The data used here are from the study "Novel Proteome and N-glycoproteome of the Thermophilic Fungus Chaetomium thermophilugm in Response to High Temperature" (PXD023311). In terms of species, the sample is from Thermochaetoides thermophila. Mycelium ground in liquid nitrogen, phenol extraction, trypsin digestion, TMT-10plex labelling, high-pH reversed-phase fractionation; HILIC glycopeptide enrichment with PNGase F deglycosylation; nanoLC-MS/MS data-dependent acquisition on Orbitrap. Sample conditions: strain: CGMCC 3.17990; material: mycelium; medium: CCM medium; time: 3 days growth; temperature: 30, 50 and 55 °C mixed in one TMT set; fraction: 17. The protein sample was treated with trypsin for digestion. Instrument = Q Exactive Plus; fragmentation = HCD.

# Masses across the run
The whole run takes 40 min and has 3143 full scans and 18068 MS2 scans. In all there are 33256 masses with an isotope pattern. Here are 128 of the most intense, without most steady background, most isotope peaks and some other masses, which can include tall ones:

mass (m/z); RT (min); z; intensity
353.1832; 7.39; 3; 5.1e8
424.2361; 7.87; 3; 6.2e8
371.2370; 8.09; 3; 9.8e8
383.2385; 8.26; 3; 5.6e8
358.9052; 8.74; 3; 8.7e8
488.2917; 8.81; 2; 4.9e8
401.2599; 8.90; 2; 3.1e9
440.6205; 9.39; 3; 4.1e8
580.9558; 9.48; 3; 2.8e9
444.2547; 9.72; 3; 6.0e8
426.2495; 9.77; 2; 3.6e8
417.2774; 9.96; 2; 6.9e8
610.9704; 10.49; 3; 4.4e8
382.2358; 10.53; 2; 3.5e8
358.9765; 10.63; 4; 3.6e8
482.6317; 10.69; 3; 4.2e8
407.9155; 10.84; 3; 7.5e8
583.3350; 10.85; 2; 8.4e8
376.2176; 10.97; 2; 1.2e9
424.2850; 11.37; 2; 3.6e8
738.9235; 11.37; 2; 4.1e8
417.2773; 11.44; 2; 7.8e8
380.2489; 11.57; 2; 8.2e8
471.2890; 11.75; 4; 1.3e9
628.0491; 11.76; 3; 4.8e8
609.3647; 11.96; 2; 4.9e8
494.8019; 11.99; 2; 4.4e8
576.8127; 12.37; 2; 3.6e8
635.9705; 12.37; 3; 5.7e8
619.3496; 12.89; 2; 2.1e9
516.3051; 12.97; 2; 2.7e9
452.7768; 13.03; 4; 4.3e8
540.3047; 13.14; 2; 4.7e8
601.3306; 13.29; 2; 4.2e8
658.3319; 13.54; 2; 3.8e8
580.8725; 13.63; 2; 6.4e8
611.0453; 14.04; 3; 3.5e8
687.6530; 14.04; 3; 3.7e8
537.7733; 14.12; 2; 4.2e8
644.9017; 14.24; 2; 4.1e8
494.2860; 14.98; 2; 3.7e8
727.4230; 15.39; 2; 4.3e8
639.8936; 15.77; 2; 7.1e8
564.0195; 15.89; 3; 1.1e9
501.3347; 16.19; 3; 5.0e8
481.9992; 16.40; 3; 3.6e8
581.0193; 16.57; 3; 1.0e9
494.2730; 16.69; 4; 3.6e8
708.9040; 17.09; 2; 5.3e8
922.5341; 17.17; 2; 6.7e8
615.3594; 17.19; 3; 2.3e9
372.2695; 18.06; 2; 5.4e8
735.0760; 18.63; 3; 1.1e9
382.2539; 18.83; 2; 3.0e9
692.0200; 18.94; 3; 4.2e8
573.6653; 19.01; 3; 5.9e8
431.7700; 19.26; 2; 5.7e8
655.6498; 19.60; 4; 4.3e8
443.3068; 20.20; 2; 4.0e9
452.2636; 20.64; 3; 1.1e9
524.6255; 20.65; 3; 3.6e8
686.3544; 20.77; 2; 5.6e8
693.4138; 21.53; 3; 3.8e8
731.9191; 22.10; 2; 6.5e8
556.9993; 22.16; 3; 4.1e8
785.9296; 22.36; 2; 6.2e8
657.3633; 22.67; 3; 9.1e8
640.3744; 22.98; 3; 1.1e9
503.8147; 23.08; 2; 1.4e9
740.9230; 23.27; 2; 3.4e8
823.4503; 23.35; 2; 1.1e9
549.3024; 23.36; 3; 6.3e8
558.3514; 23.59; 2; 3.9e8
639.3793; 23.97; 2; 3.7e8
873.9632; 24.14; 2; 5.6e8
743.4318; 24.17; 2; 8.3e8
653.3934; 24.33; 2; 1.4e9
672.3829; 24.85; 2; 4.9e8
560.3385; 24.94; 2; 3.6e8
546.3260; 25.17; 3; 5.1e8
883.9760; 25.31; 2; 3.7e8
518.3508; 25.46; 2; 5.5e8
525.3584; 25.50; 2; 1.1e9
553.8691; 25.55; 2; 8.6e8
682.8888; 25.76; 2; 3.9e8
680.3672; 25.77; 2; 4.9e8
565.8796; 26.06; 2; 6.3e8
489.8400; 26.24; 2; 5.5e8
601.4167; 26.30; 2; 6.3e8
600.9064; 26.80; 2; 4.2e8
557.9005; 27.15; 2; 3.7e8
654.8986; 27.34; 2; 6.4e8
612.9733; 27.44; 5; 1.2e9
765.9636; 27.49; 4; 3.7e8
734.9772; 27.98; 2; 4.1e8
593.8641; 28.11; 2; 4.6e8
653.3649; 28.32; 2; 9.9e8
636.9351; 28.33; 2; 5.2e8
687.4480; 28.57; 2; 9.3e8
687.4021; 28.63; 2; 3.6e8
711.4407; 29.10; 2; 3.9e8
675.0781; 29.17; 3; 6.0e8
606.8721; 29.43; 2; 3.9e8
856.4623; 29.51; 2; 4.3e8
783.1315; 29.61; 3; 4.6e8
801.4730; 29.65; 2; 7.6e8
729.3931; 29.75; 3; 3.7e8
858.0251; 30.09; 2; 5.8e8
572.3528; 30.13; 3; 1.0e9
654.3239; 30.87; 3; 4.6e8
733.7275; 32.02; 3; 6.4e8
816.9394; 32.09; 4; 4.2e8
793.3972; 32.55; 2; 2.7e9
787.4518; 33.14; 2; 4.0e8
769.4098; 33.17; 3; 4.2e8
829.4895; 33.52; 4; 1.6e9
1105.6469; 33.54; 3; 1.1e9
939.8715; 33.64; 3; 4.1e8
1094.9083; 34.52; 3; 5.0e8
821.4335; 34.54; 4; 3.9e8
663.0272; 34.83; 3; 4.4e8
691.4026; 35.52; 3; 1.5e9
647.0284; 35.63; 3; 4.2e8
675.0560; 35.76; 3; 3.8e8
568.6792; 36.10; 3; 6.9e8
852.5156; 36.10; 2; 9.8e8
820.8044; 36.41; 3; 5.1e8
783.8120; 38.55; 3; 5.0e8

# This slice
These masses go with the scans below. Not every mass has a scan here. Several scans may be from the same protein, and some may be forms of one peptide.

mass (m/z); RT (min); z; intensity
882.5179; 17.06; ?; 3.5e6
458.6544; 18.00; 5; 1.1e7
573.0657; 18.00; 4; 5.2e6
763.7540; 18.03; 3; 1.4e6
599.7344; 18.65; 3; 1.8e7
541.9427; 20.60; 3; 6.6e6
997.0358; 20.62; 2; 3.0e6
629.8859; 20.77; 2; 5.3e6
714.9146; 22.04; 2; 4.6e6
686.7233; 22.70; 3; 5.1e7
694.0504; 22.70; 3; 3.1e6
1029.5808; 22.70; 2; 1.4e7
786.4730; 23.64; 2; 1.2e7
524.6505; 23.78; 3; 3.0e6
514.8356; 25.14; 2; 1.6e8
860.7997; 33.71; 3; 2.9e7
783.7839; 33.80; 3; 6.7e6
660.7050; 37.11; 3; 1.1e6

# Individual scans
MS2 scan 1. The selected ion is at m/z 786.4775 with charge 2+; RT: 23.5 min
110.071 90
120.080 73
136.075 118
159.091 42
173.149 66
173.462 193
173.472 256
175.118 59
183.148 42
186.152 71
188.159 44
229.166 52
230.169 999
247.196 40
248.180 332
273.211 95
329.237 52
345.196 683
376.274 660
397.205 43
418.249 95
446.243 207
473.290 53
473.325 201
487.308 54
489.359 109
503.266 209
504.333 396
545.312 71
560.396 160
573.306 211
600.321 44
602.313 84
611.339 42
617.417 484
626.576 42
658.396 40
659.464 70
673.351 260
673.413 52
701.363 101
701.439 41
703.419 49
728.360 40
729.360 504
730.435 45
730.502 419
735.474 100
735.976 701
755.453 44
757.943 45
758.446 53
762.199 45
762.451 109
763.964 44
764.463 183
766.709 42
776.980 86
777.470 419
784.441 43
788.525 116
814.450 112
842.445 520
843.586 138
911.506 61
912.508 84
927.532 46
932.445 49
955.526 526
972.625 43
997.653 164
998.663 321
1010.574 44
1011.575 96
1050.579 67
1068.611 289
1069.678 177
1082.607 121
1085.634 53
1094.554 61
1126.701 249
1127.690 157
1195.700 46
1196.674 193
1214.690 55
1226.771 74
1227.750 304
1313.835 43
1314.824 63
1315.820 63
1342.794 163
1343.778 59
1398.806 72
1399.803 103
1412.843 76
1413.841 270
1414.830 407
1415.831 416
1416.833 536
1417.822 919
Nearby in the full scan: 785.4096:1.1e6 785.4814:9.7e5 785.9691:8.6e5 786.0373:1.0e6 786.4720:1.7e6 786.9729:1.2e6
Identified fragments: 230.17: whole tag; 345.20: b1; 376.27: y1; 397.21: internal-GPEI; 418.25: a2; 446.24: b2; 487.31: y2-NH3; 503.27: b3; 504.33: y2; 600.32: b4; 617.42: y3; 701.36: a5; 729.36: b5; 730.50: y4; 777.47: p-H2O++; 814.45: a6; 842.45: b6; 843.59: y5; 927.53: a7; 955.53: b7; 972.63: y6; 1068.61: b8; 1069.68: y7; 1126.70: y8; 1196.67: b9; 1227.75: y9
ID: [TMT6plex]-DTGPEIILQK[TMT6plex], strong
Protein: Nudix hydrolase domain-containing protein (CTHT_0004250, G0RZU6, Chaetomium thermophilum)

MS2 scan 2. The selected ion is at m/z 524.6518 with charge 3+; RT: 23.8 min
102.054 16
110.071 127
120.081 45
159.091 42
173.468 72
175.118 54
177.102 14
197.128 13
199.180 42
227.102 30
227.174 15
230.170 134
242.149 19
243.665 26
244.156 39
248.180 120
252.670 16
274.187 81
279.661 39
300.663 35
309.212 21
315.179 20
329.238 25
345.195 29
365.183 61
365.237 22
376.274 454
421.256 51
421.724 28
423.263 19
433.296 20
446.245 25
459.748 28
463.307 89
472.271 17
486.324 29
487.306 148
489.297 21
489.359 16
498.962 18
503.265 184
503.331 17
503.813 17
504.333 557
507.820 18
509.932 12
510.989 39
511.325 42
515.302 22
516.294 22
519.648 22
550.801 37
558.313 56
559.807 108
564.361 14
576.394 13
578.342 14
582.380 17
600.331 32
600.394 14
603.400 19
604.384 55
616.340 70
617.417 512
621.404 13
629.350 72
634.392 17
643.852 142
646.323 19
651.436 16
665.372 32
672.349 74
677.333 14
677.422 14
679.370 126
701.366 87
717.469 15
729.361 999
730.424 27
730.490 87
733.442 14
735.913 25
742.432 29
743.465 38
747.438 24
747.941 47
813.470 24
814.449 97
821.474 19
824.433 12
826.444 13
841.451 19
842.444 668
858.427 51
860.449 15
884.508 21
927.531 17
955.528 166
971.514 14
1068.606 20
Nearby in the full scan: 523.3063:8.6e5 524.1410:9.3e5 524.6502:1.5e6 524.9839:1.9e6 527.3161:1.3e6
The same neutral mass as scan 1, at another charge and at about the same time. Shared peaks include scan 1's b3, b5, b6, b7, b8, y1, y2 and y3.
Identified fragments: 102.05: E immonium; 199.18: internal-II-CO; 227.10: internal-PE; 227.17: internal-II; 230.17: whole tag; 242.15: internal-LQ; 244.16: y2-NH3++; 252.67: y2++; 309.21: y3++; 345.20: b1; 376.27: y1; 446.25: b2; 486.32: y2-H2O; 487.31: y2-NH3; 503.27: b3; 504.33: y2; 600.39: y3-NH3; 617.42: y3; 701.37: a5; 729.36: b5; 814.45: a6; 824.43: b6-H2O; 842.44: b6; 927.53: a7; 955.53: b7; 1068.61: b8
ID: [TMT6plex]-DTGPEIILQK[TMT6plex], very strong
Protein: Nudix hydrolase domain-containing protein (CTHT_0004250, G0RZU6, Chaetomium thermophilum)

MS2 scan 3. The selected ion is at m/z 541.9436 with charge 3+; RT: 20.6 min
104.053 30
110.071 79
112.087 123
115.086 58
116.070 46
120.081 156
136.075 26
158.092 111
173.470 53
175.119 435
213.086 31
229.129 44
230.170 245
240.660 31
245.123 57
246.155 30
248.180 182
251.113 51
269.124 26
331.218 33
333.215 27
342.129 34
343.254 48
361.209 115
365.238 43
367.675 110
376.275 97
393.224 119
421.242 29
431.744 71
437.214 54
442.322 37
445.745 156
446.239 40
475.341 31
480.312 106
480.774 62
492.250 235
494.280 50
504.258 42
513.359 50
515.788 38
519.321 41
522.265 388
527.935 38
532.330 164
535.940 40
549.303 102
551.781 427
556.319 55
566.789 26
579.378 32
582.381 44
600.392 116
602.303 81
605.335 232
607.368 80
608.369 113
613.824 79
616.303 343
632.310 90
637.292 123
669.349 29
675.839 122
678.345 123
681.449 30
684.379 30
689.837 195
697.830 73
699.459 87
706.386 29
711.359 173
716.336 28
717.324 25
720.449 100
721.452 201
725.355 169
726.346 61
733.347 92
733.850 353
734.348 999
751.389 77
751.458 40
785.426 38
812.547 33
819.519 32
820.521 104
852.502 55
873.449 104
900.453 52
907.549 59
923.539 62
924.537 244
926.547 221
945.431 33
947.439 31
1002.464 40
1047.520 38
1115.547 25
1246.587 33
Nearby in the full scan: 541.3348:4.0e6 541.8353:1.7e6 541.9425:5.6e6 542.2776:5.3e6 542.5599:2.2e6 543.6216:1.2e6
Identified fragments: 104.05: M immonium; 112.09: R-NH3 immonium; 120.08: F immonium; 158.09: y1-NH3; 175.12: y1; 213.09: internal-PD; 229.13: y2-NH3; 230.17: whole tag; 246.16: y2; 333.22: a1; 342.13: internal-PDE; 361.21: b1; 367.68: y6++; 393.22: y3; 437.21: y7-NH3++; 445.75: b5++; 492.25: b2; 504.26: y4-H2O; 522.27: y4; 535.94: p-H2O+++; 551.78: b7++; 566.79: y9++; 605.34: b3; 616.30: b8++; 632.31: y10++; 637.29: y5; 689.84: b9++; 716.34: y6-H2O; 717.32: y6-NH3; 725.36: b10++; 734.35: y6; 873.45: b5-NH3; 1002.46: y8-NH3; 1115.55: y9-NH3; 1246.59: y10-NH3
ID: [TMT6plex]-MMLERPDEFAR, very strong
Protein: Ubiquitin-conjugating enzyme E2 2 (CTHT_0068810, G0SH59, Chaetomium thermophilum)

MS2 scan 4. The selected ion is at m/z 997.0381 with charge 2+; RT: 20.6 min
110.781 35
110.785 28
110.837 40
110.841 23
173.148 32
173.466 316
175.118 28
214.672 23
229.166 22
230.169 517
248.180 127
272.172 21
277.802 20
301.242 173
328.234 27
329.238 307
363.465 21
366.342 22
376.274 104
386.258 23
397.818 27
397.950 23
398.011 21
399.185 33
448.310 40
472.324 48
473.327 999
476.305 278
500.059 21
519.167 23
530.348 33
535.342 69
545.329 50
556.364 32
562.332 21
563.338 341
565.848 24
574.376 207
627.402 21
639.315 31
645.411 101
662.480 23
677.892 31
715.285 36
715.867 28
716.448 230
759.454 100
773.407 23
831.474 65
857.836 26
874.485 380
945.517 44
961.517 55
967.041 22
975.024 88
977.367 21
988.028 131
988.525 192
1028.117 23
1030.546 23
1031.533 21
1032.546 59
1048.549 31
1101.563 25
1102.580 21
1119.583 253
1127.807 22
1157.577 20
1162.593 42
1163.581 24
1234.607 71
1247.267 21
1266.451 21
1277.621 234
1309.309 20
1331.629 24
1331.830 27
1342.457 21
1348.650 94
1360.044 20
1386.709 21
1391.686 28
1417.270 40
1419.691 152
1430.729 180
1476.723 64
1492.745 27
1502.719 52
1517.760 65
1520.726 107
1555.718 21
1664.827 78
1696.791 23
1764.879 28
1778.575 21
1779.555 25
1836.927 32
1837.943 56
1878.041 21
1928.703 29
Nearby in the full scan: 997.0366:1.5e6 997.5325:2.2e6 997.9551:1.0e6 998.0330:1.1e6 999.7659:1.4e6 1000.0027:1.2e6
Identified fragments: 230.17: whole tag; 301.24: a1; 329.24: b1; 376.27: y1; 399.19: internal-SPVD; 448.31: a2; 473.33: y2; 476.31: b2; 535.34: a3; 545.33: b3-H2O; 556.36: y3-H2O; 563.34: b3; 574.38: y3; 627.40: y4-H2O; 645.41: y4; 715.87: y12++; 716.45: y5; 759.45: b5; 831.47: y6; 874.49: b6; 945.52: y7; 961.52: b7; 988.03: p-H2O++; 988.53: p-NH3++; 1030.55: b8-H2O; 1032.55: y8; 1048.55: b8; 1101.56: y9-H2O; 1119.58: y9; 1162.59: b9; 1234.61: y10; 1277.62: b10; 1331.63: b11-NH3; 1348.65: b11; 1419.69: b12; 1430.73: y12; 1492.75: a13; 1502.72: b13-H2O; 1517.76: y13; 1520.73: b13; 1664.83: y14
ID: [TMT6plex]-VFSPVDSSNDAATPK[TMT6plex], very strong
Protein: Uncharacterized protein (CTHT_0012200, G0S135, Chaetomium thermophilum)

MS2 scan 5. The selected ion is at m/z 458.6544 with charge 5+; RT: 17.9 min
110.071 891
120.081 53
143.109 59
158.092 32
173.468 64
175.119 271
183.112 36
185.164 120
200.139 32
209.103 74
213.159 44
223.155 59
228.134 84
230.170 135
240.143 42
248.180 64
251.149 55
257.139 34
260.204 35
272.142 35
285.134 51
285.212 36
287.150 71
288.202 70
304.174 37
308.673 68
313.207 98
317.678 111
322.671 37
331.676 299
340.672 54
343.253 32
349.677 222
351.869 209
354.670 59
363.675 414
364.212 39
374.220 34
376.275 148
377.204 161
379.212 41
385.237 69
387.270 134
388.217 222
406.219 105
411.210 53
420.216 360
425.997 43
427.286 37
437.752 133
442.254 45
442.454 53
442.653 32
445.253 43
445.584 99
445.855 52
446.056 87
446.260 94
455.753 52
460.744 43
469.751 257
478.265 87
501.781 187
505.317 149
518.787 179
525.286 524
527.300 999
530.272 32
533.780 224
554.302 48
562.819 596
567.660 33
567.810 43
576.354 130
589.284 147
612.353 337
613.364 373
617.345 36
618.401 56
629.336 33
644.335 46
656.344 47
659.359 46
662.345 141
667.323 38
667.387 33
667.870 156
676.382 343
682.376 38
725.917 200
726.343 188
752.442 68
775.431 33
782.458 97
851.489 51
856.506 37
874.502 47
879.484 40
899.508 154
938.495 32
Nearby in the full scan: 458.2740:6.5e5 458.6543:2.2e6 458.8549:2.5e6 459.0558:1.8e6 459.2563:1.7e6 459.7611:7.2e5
Identified fragments: 110.07: H immonium; 120.08: F immonium; 158.09: y1-NH3; 175.12: y1; 185.16: internal-LV-CO; 200.14: internal-VQ-CO; 209.10: internal-AH; 213.16: internal-LV; 223.16: internal-HL-CO; 228.13: internal-VQ; 230.17: whole tag; 251.15: internal-HL; 257.14: internal-HF-CO; 285.13: internal-HF; 288.20: y2; 304.17: internal-FR; 351.87: y8+++; 354.67: b4-H2O++; 363.68: b4++; 377.20: b1; 385.24: y6++; 387.27: y3; 411.21: b5-H2O++; 420.22: b5++; 445.86: p-CH4SO^5; 446.06: p-CH4SO^5 13C; 446.26: a2; 460.74: b6-H2O++; 469.75: b6++; 518.79: y8-NH3++; 525.29: b3-CH4SO; 527.30: y8++; 530.27: internal-FRPE; 533.78: b7++; 554.30: y9-NH3++; 562.82: y9++; 567.66: y14+++; 589.28: b3; 612.35: y10++; 613.36: y5; 662.35: b4-CH4SO; 667.87: y11-NH3++; 676.38: y11++; 725.92: y12++; 726.34: b4; 752.44: y6-NH3; 775.43: b5-CH4SO; 782.46: y13++; 874.50: b6-CH4SO; 899.51: y7-NH3; 938.50: b6
ID: [TMT6plex]-M[Oxidation]PDHLVQVAHFRPEVLR, very strong
Protein: Uncharacterized protein (CTHT_0024800, G0S5M5, Chaetomium thermophilum)

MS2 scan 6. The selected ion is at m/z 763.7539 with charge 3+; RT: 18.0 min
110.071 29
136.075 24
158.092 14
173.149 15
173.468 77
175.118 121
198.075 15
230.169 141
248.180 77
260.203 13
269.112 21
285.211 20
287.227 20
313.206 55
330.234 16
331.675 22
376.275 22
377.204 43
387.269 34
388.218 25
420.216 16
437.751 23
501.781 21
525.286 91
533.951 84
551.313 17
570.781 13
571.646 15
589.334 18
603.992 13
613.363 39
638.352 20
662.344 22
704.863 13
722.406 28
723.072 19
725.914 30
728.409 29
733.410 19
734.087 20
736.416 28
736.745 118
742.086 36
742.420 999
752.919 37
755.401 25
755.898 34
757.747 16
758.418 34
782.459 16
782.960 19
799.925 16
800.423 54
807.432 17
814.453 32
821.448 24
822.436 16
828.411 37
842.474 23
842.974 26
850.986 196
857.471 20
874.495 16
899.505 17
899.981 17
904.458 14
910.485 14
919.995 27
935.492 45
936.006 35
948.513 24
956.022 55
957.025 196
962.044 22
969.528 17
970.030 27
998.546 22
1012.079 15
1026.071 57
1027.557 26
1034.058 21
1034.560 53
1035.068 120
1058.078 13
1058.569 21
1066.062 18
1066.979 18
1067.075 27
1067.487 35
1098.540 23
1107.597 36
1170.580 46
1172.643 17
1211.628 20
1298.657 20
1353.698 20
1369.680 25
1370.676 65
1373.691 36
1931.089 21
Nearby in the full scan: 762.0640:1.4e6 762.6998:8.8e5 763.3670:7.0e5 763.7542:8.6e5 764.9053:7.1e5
Same neutral mass as scan 5, in a different charge state and at about the same time. Recurring here: scan 5's b1, b5++, y1, y3, y5, y12++ and y13++.
Identified fragments: 110.07: H immonium; 158.09: y1-NH3; 175.12: y1; 230.17: whole tag; 377.20: b1; 387.27: y3; 420.22: b5++; 525.29: b3-CH4SO; 613.36: y5; 638.35: y16+++; 662.34: b4-CH4SO; 725.91: y12++; 742.42: p-CH4SO+++; 757.75: p-H2O+++; 782.46: y13++; 782.96: y13++ 13C; 842.47: y14-NH3++; 842.97: y14-NH3++ 13C; 850.99: y14++; 874.50: b6-CH4SO; 899.51: y7-NH3; 899.98: y15-NH3++; 948.51: y16-NH3++; 957.03: y16++; 1107.60: y9-NH3
ID: [TMT6plex]-M[Oxidation]PDHLVQVAHFRPEVLR, strong
Protein: Uncharacterized protein (CTHT_0024800, G0S5M5, Chaetomium thermophilum)
Apparently also in the isolation window: [TMT6plex]-QGTYQQYLAAR, 2+, precursor 764.41. Ions: 1098.54: b7; 1170.58: y10; 1211.63: b8; 1353.70: b10

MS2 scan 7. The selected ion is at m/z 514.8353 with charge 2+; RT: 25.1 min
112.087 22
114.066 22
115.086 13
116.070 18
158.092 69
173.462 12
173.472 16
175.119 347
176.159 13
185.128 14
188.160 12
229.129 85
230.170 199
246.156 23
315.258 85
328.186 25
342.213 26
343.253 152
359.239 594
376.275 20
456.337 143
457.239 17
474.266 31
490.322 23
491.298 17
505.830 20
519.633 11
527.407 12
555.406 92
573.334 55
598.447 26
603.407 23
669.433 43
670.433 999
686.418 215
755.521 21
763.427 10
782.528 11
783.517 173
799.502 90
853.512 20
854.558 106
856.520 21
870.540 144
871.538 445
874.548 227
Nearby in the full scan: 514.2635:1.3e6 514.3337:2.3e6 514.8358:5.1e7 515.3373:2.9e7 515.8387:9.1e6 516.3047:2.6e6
Identified fragments: 112.09: R-NH3 immonium; 158.09: y1-NH3; 175.12: y1; 185.13: internal-IA; 229.13: y2-NH3; 230.17: whole tag; 246.16: y2; 315.26: a1; 328.19: internal-LVD; 342.21: y3-NH3; 343.25: b1; 359.24: y3; 456.34: b2; 457.24: y4-NH3; 474.27: y4; 505.83: p-H2O++; 527.41: a3; 555.41: b3; 573.33: y5; 670.43: b4; 686.42: y6; 755.52: a5; 783.52: b5; 854.56: b6
ID: [TMT6plex]-ILVDIAR, very strong
Protein: T-complex protein 1 subunit eta (CTHT_0018870, G0S2X8, Chaetomium thermophilum)

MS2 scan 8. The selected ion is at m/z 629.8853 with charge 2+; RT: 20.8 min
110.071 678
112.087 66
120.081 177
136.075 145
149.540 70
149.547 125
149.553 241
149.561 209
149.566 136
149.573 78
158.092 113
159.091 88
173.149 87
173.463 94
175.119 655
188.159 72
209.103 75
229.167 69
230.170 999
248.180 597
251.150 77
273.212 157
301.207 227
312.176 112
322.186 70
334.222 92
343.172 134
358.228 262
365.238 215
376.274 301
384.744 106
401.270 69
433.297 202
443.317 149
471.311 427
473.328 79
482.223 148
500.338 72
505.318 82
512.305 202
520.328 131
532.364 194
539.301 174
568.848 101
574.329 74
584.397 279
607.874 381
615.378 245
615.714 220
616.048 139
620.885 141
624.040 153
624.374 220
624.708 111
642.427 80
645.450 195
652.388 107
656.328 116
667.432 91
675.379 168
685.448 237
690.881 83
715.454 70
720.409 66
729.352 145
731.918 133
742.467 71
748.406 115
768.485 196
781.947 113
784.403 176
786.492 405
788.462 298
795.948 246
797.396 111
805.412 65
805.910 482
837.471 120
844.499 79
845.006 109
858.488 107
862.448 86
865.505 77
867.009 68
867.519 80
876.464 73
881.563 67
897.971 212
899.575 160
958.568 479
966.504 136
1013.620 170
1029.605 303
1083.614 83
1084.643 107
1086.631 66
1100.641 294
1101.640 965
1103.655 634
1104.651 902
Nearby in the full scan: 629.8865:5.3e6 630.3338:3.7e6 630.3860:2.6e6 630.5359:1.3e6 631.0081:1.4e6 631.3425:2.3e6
Identified fragments: 112.09: R-NH3 immonium; 158.09: y1-NH3; 175.12: y1; 230.17: whole tag; 273.21: a1; 301.21: b1; 343.17: y3-NH3; 358.23: b2; 443.32: a3; 471.31: b3; 574.33: y5; 584.40: b4; 620.89: p-H2O++; 667.43: b5-H2O; 675.38: y6; 685.45: b5; 768.49: b6-H2O; 786.49: b6; 788.46: y7; 881.56: b7-H2O; 899.58: b7; 958.57: y9; 1013.62: b8
ID: [TMT6plex]-AGIITTLNAR, very strong
Protein: DNA replication licensing factor MCM4 (CTHT_0057150, G0SCG6, Chaetomium thermophilum)

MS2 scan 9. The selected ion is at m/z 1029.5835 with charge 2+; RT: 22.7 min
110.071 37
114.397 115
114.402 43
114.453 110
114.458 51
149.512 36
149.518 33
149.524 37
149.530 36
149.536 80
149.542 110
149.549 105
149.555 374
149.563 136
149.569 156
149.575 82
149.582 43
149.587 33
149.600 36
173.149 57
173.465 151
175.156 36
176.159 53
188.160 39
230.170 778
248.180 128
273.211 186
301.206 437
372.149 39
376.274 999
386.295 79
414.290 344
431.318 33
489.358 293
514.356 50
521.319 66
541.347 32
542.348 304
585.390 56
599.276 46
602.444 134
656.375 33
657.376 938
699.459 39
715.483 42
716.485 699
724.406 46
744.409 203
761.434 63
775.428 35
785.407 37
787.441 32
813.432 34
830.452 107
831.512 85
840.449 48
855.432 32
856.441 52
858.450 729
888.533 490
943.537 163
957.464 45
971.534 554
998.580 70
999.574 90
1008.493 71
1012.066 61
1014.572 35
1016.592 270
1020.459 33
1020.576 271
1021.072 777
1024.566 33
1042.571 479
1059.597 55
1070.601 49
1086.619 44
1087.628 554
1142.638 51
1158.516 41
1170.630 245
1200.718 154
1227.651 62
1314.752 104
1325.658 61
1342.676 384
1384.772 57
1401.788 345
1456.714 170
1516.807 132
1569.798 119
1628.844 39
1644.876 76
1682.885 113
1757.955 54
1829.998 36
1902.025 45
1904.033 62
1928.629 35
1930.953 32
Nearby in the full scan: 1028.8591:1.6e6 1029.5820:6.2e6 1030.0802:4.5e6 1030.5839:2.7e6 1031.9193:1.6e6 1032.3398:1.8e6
Identified fragments: 230.17: whole tag; 273.21: a1; 301.21: b1; 372.15: internal-AQGD; 376.27: y1; 386.30: a2; 414.29: b2; 489.36: y2; 514.36: a3; 542.35: b3; 602.44: y3; 657.38: b4; 699.46: y4-NH3; 716.49: y4; 744.41: b5; 830.45: a6; 831.51: y5; 858.45: b6; 888.53: y6; 943.54: a7; 971.53: b7; 998.58: y7-H2O; 999.57: y7-NH3; 1014.57: a8; 1016.59: y7; 1020.58: p-H2O++; 1021.07: p-NH3++; 1024.57: b8-H2O; 1042.57: b8; 1070.60: y8-NH3; 1087.63: y8; 1142.64: a9; 1170.63: b9; 1200.72: y9; 1227.65: b10; 1314.75: y10; 1325.66: b11-NH3; 1342.68: b11; 1384.77: y11-NH3; 1401.79: y11; 1456.71: b12; 1516.81: y12; 1569.80: b13; 1644.88: y13; 1682.89: b14; 1757.96: y14
ID: [TMT6plex]-ALQDSNIAQGDNLIK[TMT6plex], very strong
Protein: Uncharacterized protein (CTHT_0024800, G0S5M5, Chaetomium thermophilum)

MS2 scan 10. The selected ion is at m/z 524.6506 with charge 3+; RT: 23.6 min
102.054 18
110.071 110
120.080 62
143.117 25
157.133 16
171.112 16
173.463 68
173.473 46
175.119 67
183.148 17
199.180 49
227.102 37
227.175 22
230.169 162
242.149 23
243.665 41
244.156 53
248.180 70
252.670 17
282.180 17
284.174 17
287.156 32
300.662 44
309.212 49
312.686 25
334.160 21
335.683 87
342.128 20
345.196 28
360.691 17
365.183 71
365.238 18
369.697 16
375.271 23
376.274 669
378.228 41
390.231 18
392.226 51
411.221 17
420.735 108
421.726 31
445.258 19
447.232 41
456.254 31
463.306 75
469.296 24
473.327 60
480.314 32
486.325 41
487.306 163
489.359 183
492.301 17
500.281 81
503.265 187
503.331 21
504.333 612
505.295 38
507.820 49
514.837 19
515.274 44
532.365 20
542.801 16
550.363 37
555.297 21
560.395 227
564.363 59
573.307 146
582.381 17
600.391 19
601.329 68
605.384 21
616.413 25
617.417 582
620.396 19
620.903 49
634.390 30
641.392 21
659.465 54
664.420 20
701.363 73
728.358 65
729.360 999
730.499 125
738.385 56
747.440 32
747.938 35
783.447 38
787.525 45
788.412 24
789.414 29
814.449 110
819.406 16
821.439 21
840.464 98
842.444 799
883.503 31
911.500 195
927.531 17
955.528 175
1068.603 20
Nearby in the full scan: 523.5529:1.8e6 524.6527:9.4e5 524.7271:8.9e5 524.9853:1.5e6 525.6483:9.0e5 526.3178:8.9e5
Same precursor as scan 2 and at about the same time. Recurring here: scan 2's b6, b7, b8, y1, y2, y2++, y3 and y3++.
Identified fragments: 102.05: E immonium; 199.18: internal-II-CO; 227.10: internal-PE; 227.18: internal-II; 230.17: whole tag; 242.15: internal-LQ; 244.16: y2-NH3++; 252.67: y2++; 309.21: y3++; 345.20: b1; 376.27: y1; 486.33: y2-H2O; 487.31: y2-NH3; 503.27: b3; 504.33: y2; 600.39: y3-NH3; 617.42: y3; 701.36: a5; 729.36: b5; 730.50: y4; 814.45: a6; 842.44: b6; 927.53: a7; 955.53: b7; 1068.60: b8
ID: [TMT6plex]-DTGPEIILQK[TMT6plex], very strong
Protein: Nudix hydrolase domain-containing protein (CTHT_0004250, G0RZU6, Chaetomium thermophilum)

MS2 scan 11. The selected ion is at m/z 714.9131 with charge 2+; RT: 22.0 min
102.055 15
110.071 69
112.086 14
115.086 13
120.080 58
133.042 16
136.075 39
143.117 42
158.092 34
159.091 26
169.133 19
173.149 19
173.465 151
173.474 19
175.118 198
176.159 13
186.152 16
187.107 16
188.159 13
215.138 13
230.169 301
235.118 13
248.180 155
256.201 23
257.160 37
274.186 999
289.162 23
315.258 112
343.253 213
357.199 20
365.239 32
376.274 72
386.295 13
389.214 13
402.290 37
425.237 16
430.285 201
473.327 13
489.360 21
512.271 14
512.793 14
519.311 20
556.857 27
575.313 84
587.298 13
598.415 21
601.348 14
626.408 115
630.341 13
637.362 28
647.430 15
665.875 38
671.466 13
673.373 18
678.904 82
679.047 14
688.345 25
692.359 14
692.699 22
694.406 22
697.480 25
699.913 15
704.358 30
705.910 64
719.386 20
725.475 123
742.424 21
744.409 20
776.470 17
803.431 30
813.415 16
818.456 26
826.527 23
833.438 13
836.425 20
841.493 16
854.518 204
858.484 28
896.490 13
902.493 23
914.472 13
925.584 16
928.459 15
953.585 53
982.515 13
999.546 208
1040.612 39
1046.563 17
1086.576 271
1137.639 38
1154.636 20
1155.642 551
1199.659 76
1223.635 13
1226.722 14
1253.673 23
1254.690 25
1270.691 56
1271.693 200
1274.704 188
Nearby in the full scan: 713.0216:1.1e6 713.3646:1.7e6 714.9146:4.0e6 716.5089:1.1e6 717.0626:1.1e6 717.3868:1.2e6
Identified fragments: 102.06: E immonium; 112.09: R-NH3 immonium; 158.09: y1-NH3; 175.12: y1; 187.11: internal-VS; 230.17: whole tag; 257.16: y2-NH3; 274.19: y2; 315.26: a1; 343.25: b1; 389.21: y3; 402.29: a2; 425.24: internal-PVVE; 430.29: b2; 575.31: y5; 598.42: a4; 626.41: b4; 697.48: a5; 704.36: y6; 705.91: p-H2O++; 725.48: b5; 803.43: y7; 826.53: a6; 854.52: b6; 902.49: y8; 925.58: a7; 953.59: b7; 982.52: y9-NH3; 999.55: y9; 1040.61: b8; 1086.58: y10; 1137.64: b9-H2O; 1155.64: b9
ID: [TMT6plex]-LSPVVEVSDVR, very strong
Protein: DNA replication licensing factor MCM4 (CTHT_0057150, G0SCG6, Chaetomium thermophilum)

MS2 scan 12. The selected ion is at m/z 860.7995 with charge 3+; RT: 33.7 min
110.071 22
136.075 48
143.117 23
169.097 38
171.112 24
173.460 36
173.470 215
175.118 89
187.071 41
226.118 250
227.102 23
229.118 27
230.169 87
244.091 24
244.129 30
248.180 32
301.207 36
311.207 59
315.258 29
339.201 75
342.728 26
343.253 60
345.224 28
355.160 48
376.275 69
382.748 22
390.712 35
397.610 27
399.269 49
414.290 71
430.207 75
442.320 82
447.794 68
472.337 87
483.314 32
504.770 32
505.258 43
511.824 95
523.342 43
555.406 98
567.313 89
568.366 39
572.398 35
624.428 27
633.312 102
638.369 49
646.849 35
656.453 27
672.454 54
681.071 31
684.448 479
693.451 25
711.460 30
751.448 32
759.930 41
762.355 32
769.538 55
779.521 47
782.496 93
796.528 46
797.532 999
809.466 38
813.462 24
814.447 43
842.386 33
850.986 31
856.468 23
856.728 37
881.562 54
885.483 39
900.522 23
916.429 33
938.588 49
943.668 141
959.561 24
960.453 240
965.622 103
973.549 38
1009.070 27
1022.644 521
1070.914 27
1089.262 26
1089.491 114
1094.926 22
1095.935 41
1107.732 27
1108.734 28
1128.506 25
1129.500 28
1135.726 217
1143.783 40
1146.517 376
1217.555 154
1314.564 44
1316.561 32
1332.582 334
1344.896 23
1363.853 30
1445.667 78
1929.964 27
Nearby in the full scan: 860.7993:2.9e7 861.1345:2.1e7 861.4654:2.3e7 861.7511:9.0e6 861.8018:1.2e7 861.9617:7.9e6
Identified fragments: 143.12: internal-GL-CO; 169.10: internal-PA; 171.11: internal-GL; 175.12: y1; 187.07: internal-DA; 226.12: internal-PAG; 227.10: internal-PE; 229.12: internal-ID; 230.17: whole tag; 244.09: internal-DAG; 315.26: a1; 339.20: internal-LPAG; 343.25: b1; 345.22: y3; 355.16: internal-PEQ; 430.21: y7++; 442.32: b2; 505.26: y4; 555.41: b3; 567.31: internal-PAGLID; 633.31: y5; 656.45: a4; 684.45: b4; 762.36: y6; 769.54: a5; 779.52: b5-H2O; 797.53: b5; 842.39: y7-NH3; 960.45: y8; 965.62: b7; 1022.64: b8; 1089.49: y9; 1107.73: a9; 1108.73: a9 13C; 1128.51: y10-H2O; 1129.50: y10-NH3; 1135.73: b9; 1146.52: y10; 1217.56: y11; 1314.56: y12-H2O; 1332.58: y12; 1445.67: y13
ID: [TMT6plex]-IVIELPAGLIDAGETPEQC[Carbamidomethyl]AVR, very strong
Protein: Nudix hydrolase domain-containing protein (CTHT_0004250, G0RZU6, Chaetomium thermophilum)

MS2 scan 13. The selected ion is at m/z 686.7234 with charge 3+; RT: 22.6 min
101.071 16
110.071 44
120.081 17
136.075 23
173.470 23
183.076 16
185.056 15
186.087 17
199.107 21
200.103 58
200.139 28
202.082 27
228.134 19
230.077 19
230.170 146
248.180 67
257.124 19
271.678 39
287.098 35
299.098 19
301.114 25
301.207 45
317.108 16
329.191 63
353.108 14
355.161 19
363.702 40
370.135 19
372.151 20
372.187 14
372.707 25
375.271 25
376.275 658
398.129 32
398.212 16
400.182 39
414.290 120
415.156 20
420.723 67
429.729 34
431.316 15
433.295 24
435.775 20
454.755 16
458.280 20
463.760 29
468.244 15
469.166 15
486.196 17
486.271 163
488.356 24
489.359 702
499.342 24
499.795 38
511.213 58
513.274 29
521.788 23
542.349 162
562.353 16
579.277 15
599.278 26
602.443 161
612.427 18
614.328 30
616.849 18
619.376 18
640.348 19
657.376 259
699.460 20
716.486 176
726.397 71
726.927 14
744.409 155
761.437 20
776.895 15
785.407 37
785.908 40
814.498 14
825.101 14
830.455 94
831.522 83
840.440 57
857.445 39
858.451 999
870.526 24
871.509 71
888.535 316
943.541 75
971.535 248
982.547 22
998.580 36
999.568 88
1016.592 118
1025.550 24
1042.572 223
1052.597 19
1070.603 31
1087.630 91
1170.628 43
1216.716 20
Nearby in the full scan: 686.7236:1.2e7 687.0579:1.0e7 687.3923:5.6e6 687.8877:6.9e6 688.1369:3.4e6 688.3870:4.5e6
Same neutral mass as scan 9, at another charge and at about the same time. Shared peaks include scan 9's b9, y1, y2, y3, y4, y6, y7 and y8.
Identified fragments: 101.07: Q immonium; 186.09: internal-QG; 200.10: internal-AQ; 200.14: internal-NI-CO; 202.08: internal-SN; 228.13: internal-NI; 230.08: internal-DN; 230.17: whole tag; 257.12: internal-AQG; 287.10: internal-GDN; 299.10: internal-DSN-H2O; 301.11: internal-QGD; 301.21: b1; 317.11: internal-DSN; 372.15: internal-AQGD; 376.28: y1; 400.18: internal-GDNL; 414.29: b2; 415.16: internal-QGDN; 489.36: y2; 499.80: y7-H2O++; 542.35: b3; 602.44: y3; 640.35: b4-NH3; 657.38: b4; 699.46: y4-NH3; 716.49: y4; 726.40: b5-H2O; 744.41: b5; 830.46: a6; 840.44: b6-H2O; 858.45: b6; 870.53: y6-H2O; 871.51: y6-NH3; 888.54: y6; 943.54: a7; 971.54: b7; 998.58: y7-H2O; 999.57: y7-NH3; 1016.59: y7; 1025.55: b8-NH3; 1042.57: b8; 1070.60: y8-NH3; 1087.63: y8; 1170.63: b9
ID: [TMT6plex]-ALQDSNIAQGDNLIK[TMT6plex], very strong
Protein: Uncharacterized protein (CTHT_0024800, G0S5M5, Chaetomium thermophilum)

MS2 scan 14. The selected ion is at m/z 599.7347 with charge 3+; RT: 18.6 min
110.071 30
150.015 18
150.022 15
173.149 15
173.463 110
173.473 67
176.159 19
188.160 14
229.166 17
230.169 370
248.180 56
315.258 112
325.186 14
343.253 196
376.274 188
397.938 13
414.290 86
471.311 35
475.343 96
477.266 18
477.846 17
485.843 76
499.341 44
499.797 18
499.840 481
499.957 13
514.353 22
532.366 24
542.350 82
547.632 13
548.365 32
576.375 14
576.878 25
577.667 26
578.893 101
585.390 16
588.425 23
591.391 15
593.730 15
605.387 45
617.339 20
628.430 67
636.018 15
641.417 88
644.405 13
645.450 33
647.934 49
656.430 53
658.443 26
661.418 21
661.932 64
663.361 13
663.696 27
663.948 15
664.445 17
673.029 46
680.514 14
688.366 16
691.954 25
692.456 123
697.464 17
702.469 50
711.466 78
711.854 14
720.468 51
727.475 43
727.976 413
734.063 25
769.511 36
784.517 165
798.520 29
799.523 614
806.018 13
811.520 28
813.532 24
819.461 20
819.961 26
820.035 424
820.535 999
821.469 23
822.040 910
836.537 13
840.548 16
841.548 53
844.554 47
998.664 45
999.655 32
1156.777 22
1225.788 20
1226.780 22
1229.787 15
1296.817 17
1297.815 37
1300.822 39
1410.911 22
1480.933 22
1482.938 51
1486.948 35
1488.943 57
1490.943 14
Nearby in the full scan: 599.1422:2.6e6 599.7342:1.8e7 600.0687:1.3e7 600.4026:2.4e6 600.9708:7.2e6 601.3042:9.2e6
Identified fragments: 230.17: whole tag; 315.26: a1; 325.19: internal-PGGI; 343.25: b1; 376.27: y1; 414.29: b2; 471.31: b3; 475.34: y2; 499.84: b6++; 514.35: a4; 542.35: b4; 548.37: b7++; 576.88: b8++; 578.89: y7++; 585.39: internal-GAVK[TMT6plex]; 588.43: y3; 593.73: p-H2O+++; 605.39: b9++; 628.43: y8++; 641.42: b5; 645.45: y4; 661.93: b10++; 663.95: y9++; 664.45: y9++ 13C; 692.46: y10++; 702.47: y5; 711.47: b11++; 727.98: y11++; 799.52: y6; 998.66: b6; 1156.78: y7
ID: [TMT6plex]-IAGAVK[TMT6plex]PGGIVK[TMT6plex], very strong
Protein: Uncharacterized protein (CTHT_0063190, G0SEB8, Chaetomium thermophilum)

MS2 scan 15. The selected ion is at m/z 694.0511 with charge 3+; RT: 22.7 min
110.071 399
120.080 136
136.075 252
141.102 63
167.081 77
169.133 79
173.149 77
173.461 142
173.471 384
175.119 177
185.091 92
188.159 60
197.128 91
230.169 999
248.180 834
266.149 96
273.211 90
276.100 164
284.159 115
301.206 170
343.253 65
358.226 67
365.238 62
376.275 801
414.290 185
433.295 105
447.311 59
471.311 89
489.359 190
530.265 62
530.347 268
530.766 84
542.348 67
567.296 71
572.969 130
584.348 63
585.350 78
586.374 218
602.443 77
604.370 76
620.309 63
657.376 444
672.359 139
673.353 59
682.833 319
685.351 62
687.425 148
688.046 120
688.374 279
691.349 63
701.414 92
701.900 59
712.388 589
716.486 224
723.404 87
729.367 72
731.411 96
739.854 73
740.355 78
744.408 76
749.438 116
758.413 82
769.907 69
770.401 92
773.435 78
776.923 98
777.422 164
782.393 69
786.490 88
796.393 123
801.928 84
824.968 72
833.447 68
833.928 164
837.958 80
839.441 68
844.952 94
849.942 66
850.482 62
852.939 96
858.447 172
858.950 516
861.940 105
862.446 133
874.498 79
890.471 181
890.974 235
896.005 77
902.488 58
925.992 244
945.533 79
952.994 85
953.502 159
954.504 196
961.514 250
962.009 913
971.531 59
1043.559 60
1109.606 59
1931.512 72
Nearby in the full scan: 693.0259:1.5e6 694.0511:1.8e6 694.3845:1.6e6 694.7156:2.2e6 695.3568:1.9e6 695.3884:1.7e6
Compared with scan 9, this peptide measures about 21.98 Da heavier. Shared peaks include scan 9's b4, b5, b6, b7, y1, y2, y3 and y4. Moved by the same mass: scan 9's y8 to 1109.61.
Identified fragments: 230.17: whole tag; 273.21: a1; 301.21: b1; 376.28: y1; 414.29: b2; 489.36: y2; 542.35: b3; 602.44: y3; 657.38: b4; 688.05: p-H2O+++; 688.37: p-NH3+++; 712.39: y11++; 716.49: y4; 744.41: b5; 769.91: y12++; 833.93: y13++; 858.45: b6; 890.47: y14++; 890.97: y14++ 13C; 954.50: b7-NH3; 971.53: b7; 1109.61: y8
ID: [TMT6plex]-ALQDSNIAQGDNLIK[TMT6plex] with a sodium ion in place of a proton (+21.982 Da) (unlocalised), strong
Protein: Uncharacterized protein (CTHT_0024800, G0S5M5, Chaetomium thermophilum)

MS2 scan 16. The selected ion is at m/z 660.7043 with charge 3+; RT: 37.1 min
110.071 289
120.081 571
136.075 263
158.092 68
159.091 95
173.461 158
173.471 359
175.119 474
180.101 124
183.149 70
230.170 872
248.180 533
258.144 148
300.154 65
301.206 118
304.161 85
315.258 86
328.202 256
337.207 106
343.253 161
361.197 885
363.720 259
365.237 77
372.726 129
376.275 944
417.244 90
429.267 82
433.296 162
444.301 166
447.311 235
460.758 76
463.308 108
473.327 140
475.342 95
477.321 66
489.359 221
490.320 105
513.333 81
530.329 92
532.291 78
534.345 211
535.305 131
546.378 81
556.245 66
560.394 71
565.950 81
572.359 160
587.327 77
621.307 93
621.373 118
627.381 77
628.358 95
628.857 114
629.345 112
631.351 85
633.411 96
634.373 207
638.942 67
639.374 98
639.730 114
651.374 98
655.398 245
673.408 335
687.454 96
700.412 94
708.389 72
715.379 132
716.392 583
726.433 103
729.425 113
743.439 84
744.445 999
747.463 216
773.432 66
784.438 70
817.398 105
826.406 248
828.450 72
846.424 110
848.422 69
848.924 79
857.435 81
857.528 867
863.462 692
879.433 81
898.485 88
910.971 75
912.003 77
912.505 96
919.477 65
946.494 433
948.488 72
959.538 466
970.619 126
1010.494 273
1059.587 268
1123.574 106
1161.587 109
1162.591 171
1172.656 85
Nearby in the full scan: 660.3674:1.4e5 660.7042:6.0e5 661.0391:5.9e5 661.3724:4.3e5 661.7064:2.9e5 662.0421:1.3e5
Identified fragments: 120.08: F immonium; 158.09: y1-NH3; 175.12: y1; 230.17: whole tag; 300.15: internal-GEL; 304.16: y2; 417.24: y3; 444.30: b2; 530.33: y4; 572.36: b3; 639.37: p-CH4SO+++; 655.40: b4-H2O; 673.41: b4; 716.39: y6; 726.43: b5-H2O; 744.45: b5; 857.53: b6; 863.46: y7; 946.49: y8-CH4SO; 970.62: b7; 1010.49: y8; 1059.59: y9-CH4SO; 1123.57: y9
ID: [TMT6plex]-TIQTALLM[Oxidation]FGELIER, very strong
Protein: Phosphoglycerate mutase-like protein (CTHT_0045550, G0S9E4, Chaetomium thermophilum)

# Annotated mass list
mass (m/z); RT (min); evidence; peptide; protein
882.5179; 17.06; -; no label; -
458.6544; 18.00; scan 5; [TMT6plex]-M[Oxidation]PDHLVQVAHFRPEVLR; Uncharacterized protein (G0S5M5)
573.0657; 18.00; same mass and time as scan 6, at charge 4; [TMT6plex]-M[Oxidation]PDHLVQVAHFRPEVLR; Uncharacterized protein (G0S5M5)
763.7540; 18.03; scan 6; [TMT6plex]-M[Oxidation]PDHLVQVAHFRPEVLR; Uncharacterized protein (G0S5M5)
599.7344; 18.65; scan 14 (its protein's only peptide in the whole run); [TMT6plex]-IAGAVK[TMT6plex]PGGIVK[TMT6plex]; Uncharacterized protein (G0SEB8) (rests on one peptide)
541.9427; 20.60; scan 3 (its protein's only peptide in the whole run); [TMT6plex]-MMLERPDEFAR; Ubiquitin-conjugating enzyme E2 2 (G0SH59) (rests on one peptide)
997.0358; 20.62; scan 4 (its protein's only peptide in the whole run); [TMT6plex]-VFSPVDSSNDAATPK[TMT6plex]; Uncharacterized protein (G0S135) (rests on one peptide)
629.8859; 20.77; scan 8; [TMT6plex]-AGIITTLNAR; DNA replication licensing factor MCM4 (G0SCG6)
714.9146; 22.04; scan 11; [TMT6plex]-LSPVVEVSDVR; DNA replication licensing factor MCM4 (G0SCG6)
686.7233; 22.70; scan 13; [TMT6plex]-ALQDSNIAQGDNLIK[TMT6plex]; Uncharacterized protein (G0S5M5)
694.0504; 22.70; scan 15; [TMT6plex]-ALQDSNIAQGDNLIK[TMT6plex] with a sodium ion in place of a proton (+21.982 Da) (unlocalised); Uncharacterized protein (G0S5M5)
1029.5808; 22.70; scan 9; [TMT6plex]-ALQDSNIAQGDNLIK[TMT6plex]; Uncharacterized protein (G0S5M5)
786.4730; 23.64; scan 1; [TMT6plex]-DTGPEIILQK[TMT6plex]; Nudix hydrolase domain-containing protein (G0RZU6)
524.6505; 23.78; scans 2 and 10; [TMT6plex]-DTGPEIILQK[TMT6plex]; Nudix hydrolase domain-containing protein (G0RZU6)
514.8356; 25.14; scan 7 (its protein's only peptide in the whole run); [TMT6plex]-ILVDIAR; T-complex protein 1 subunit eta (G0S2X8) (rests on one peptide)
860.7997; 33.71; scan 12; [TMT6plex]-IVIELPAGLIDAGETPEQC[Carbamidomethyl]AVR; Nudix hydrolase domain-containing protein (G0RZU6)
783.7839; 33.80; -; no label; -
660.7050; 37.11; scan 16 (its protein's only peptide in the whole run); [TMT6plex]-TIQTALLM[Oxidation]FGELIER; Phosphoglycerate mutase-like protein (G0S9E4) (rests on one peptide)

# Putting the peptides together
- Scans 1, 2, 10 and 12: 2 peptides of Nudix hydrolase domain-containing protein (CTHT_0004250, G0RZU6, Chaetomium thermophilum). These scans cover residues 65-74 and 83-104 of its 126 residues.
- Scans 5, 6, 9, 13 and 15: 2 peptides of Uncharacterized protein (CTHT_0024800, G0S5M5, Chaetomium thermophilum). These scans cover residues 140-154 and 359-375 of its 447 residues.
- Scans 8 and 11: 2 peptides of DNA replication licensing factor MCM4 (CTHT_0057150, G0SCG6, Chaetomium thermophilum). These scans cover residues 738-747 and 893-903 of its 1017 residues.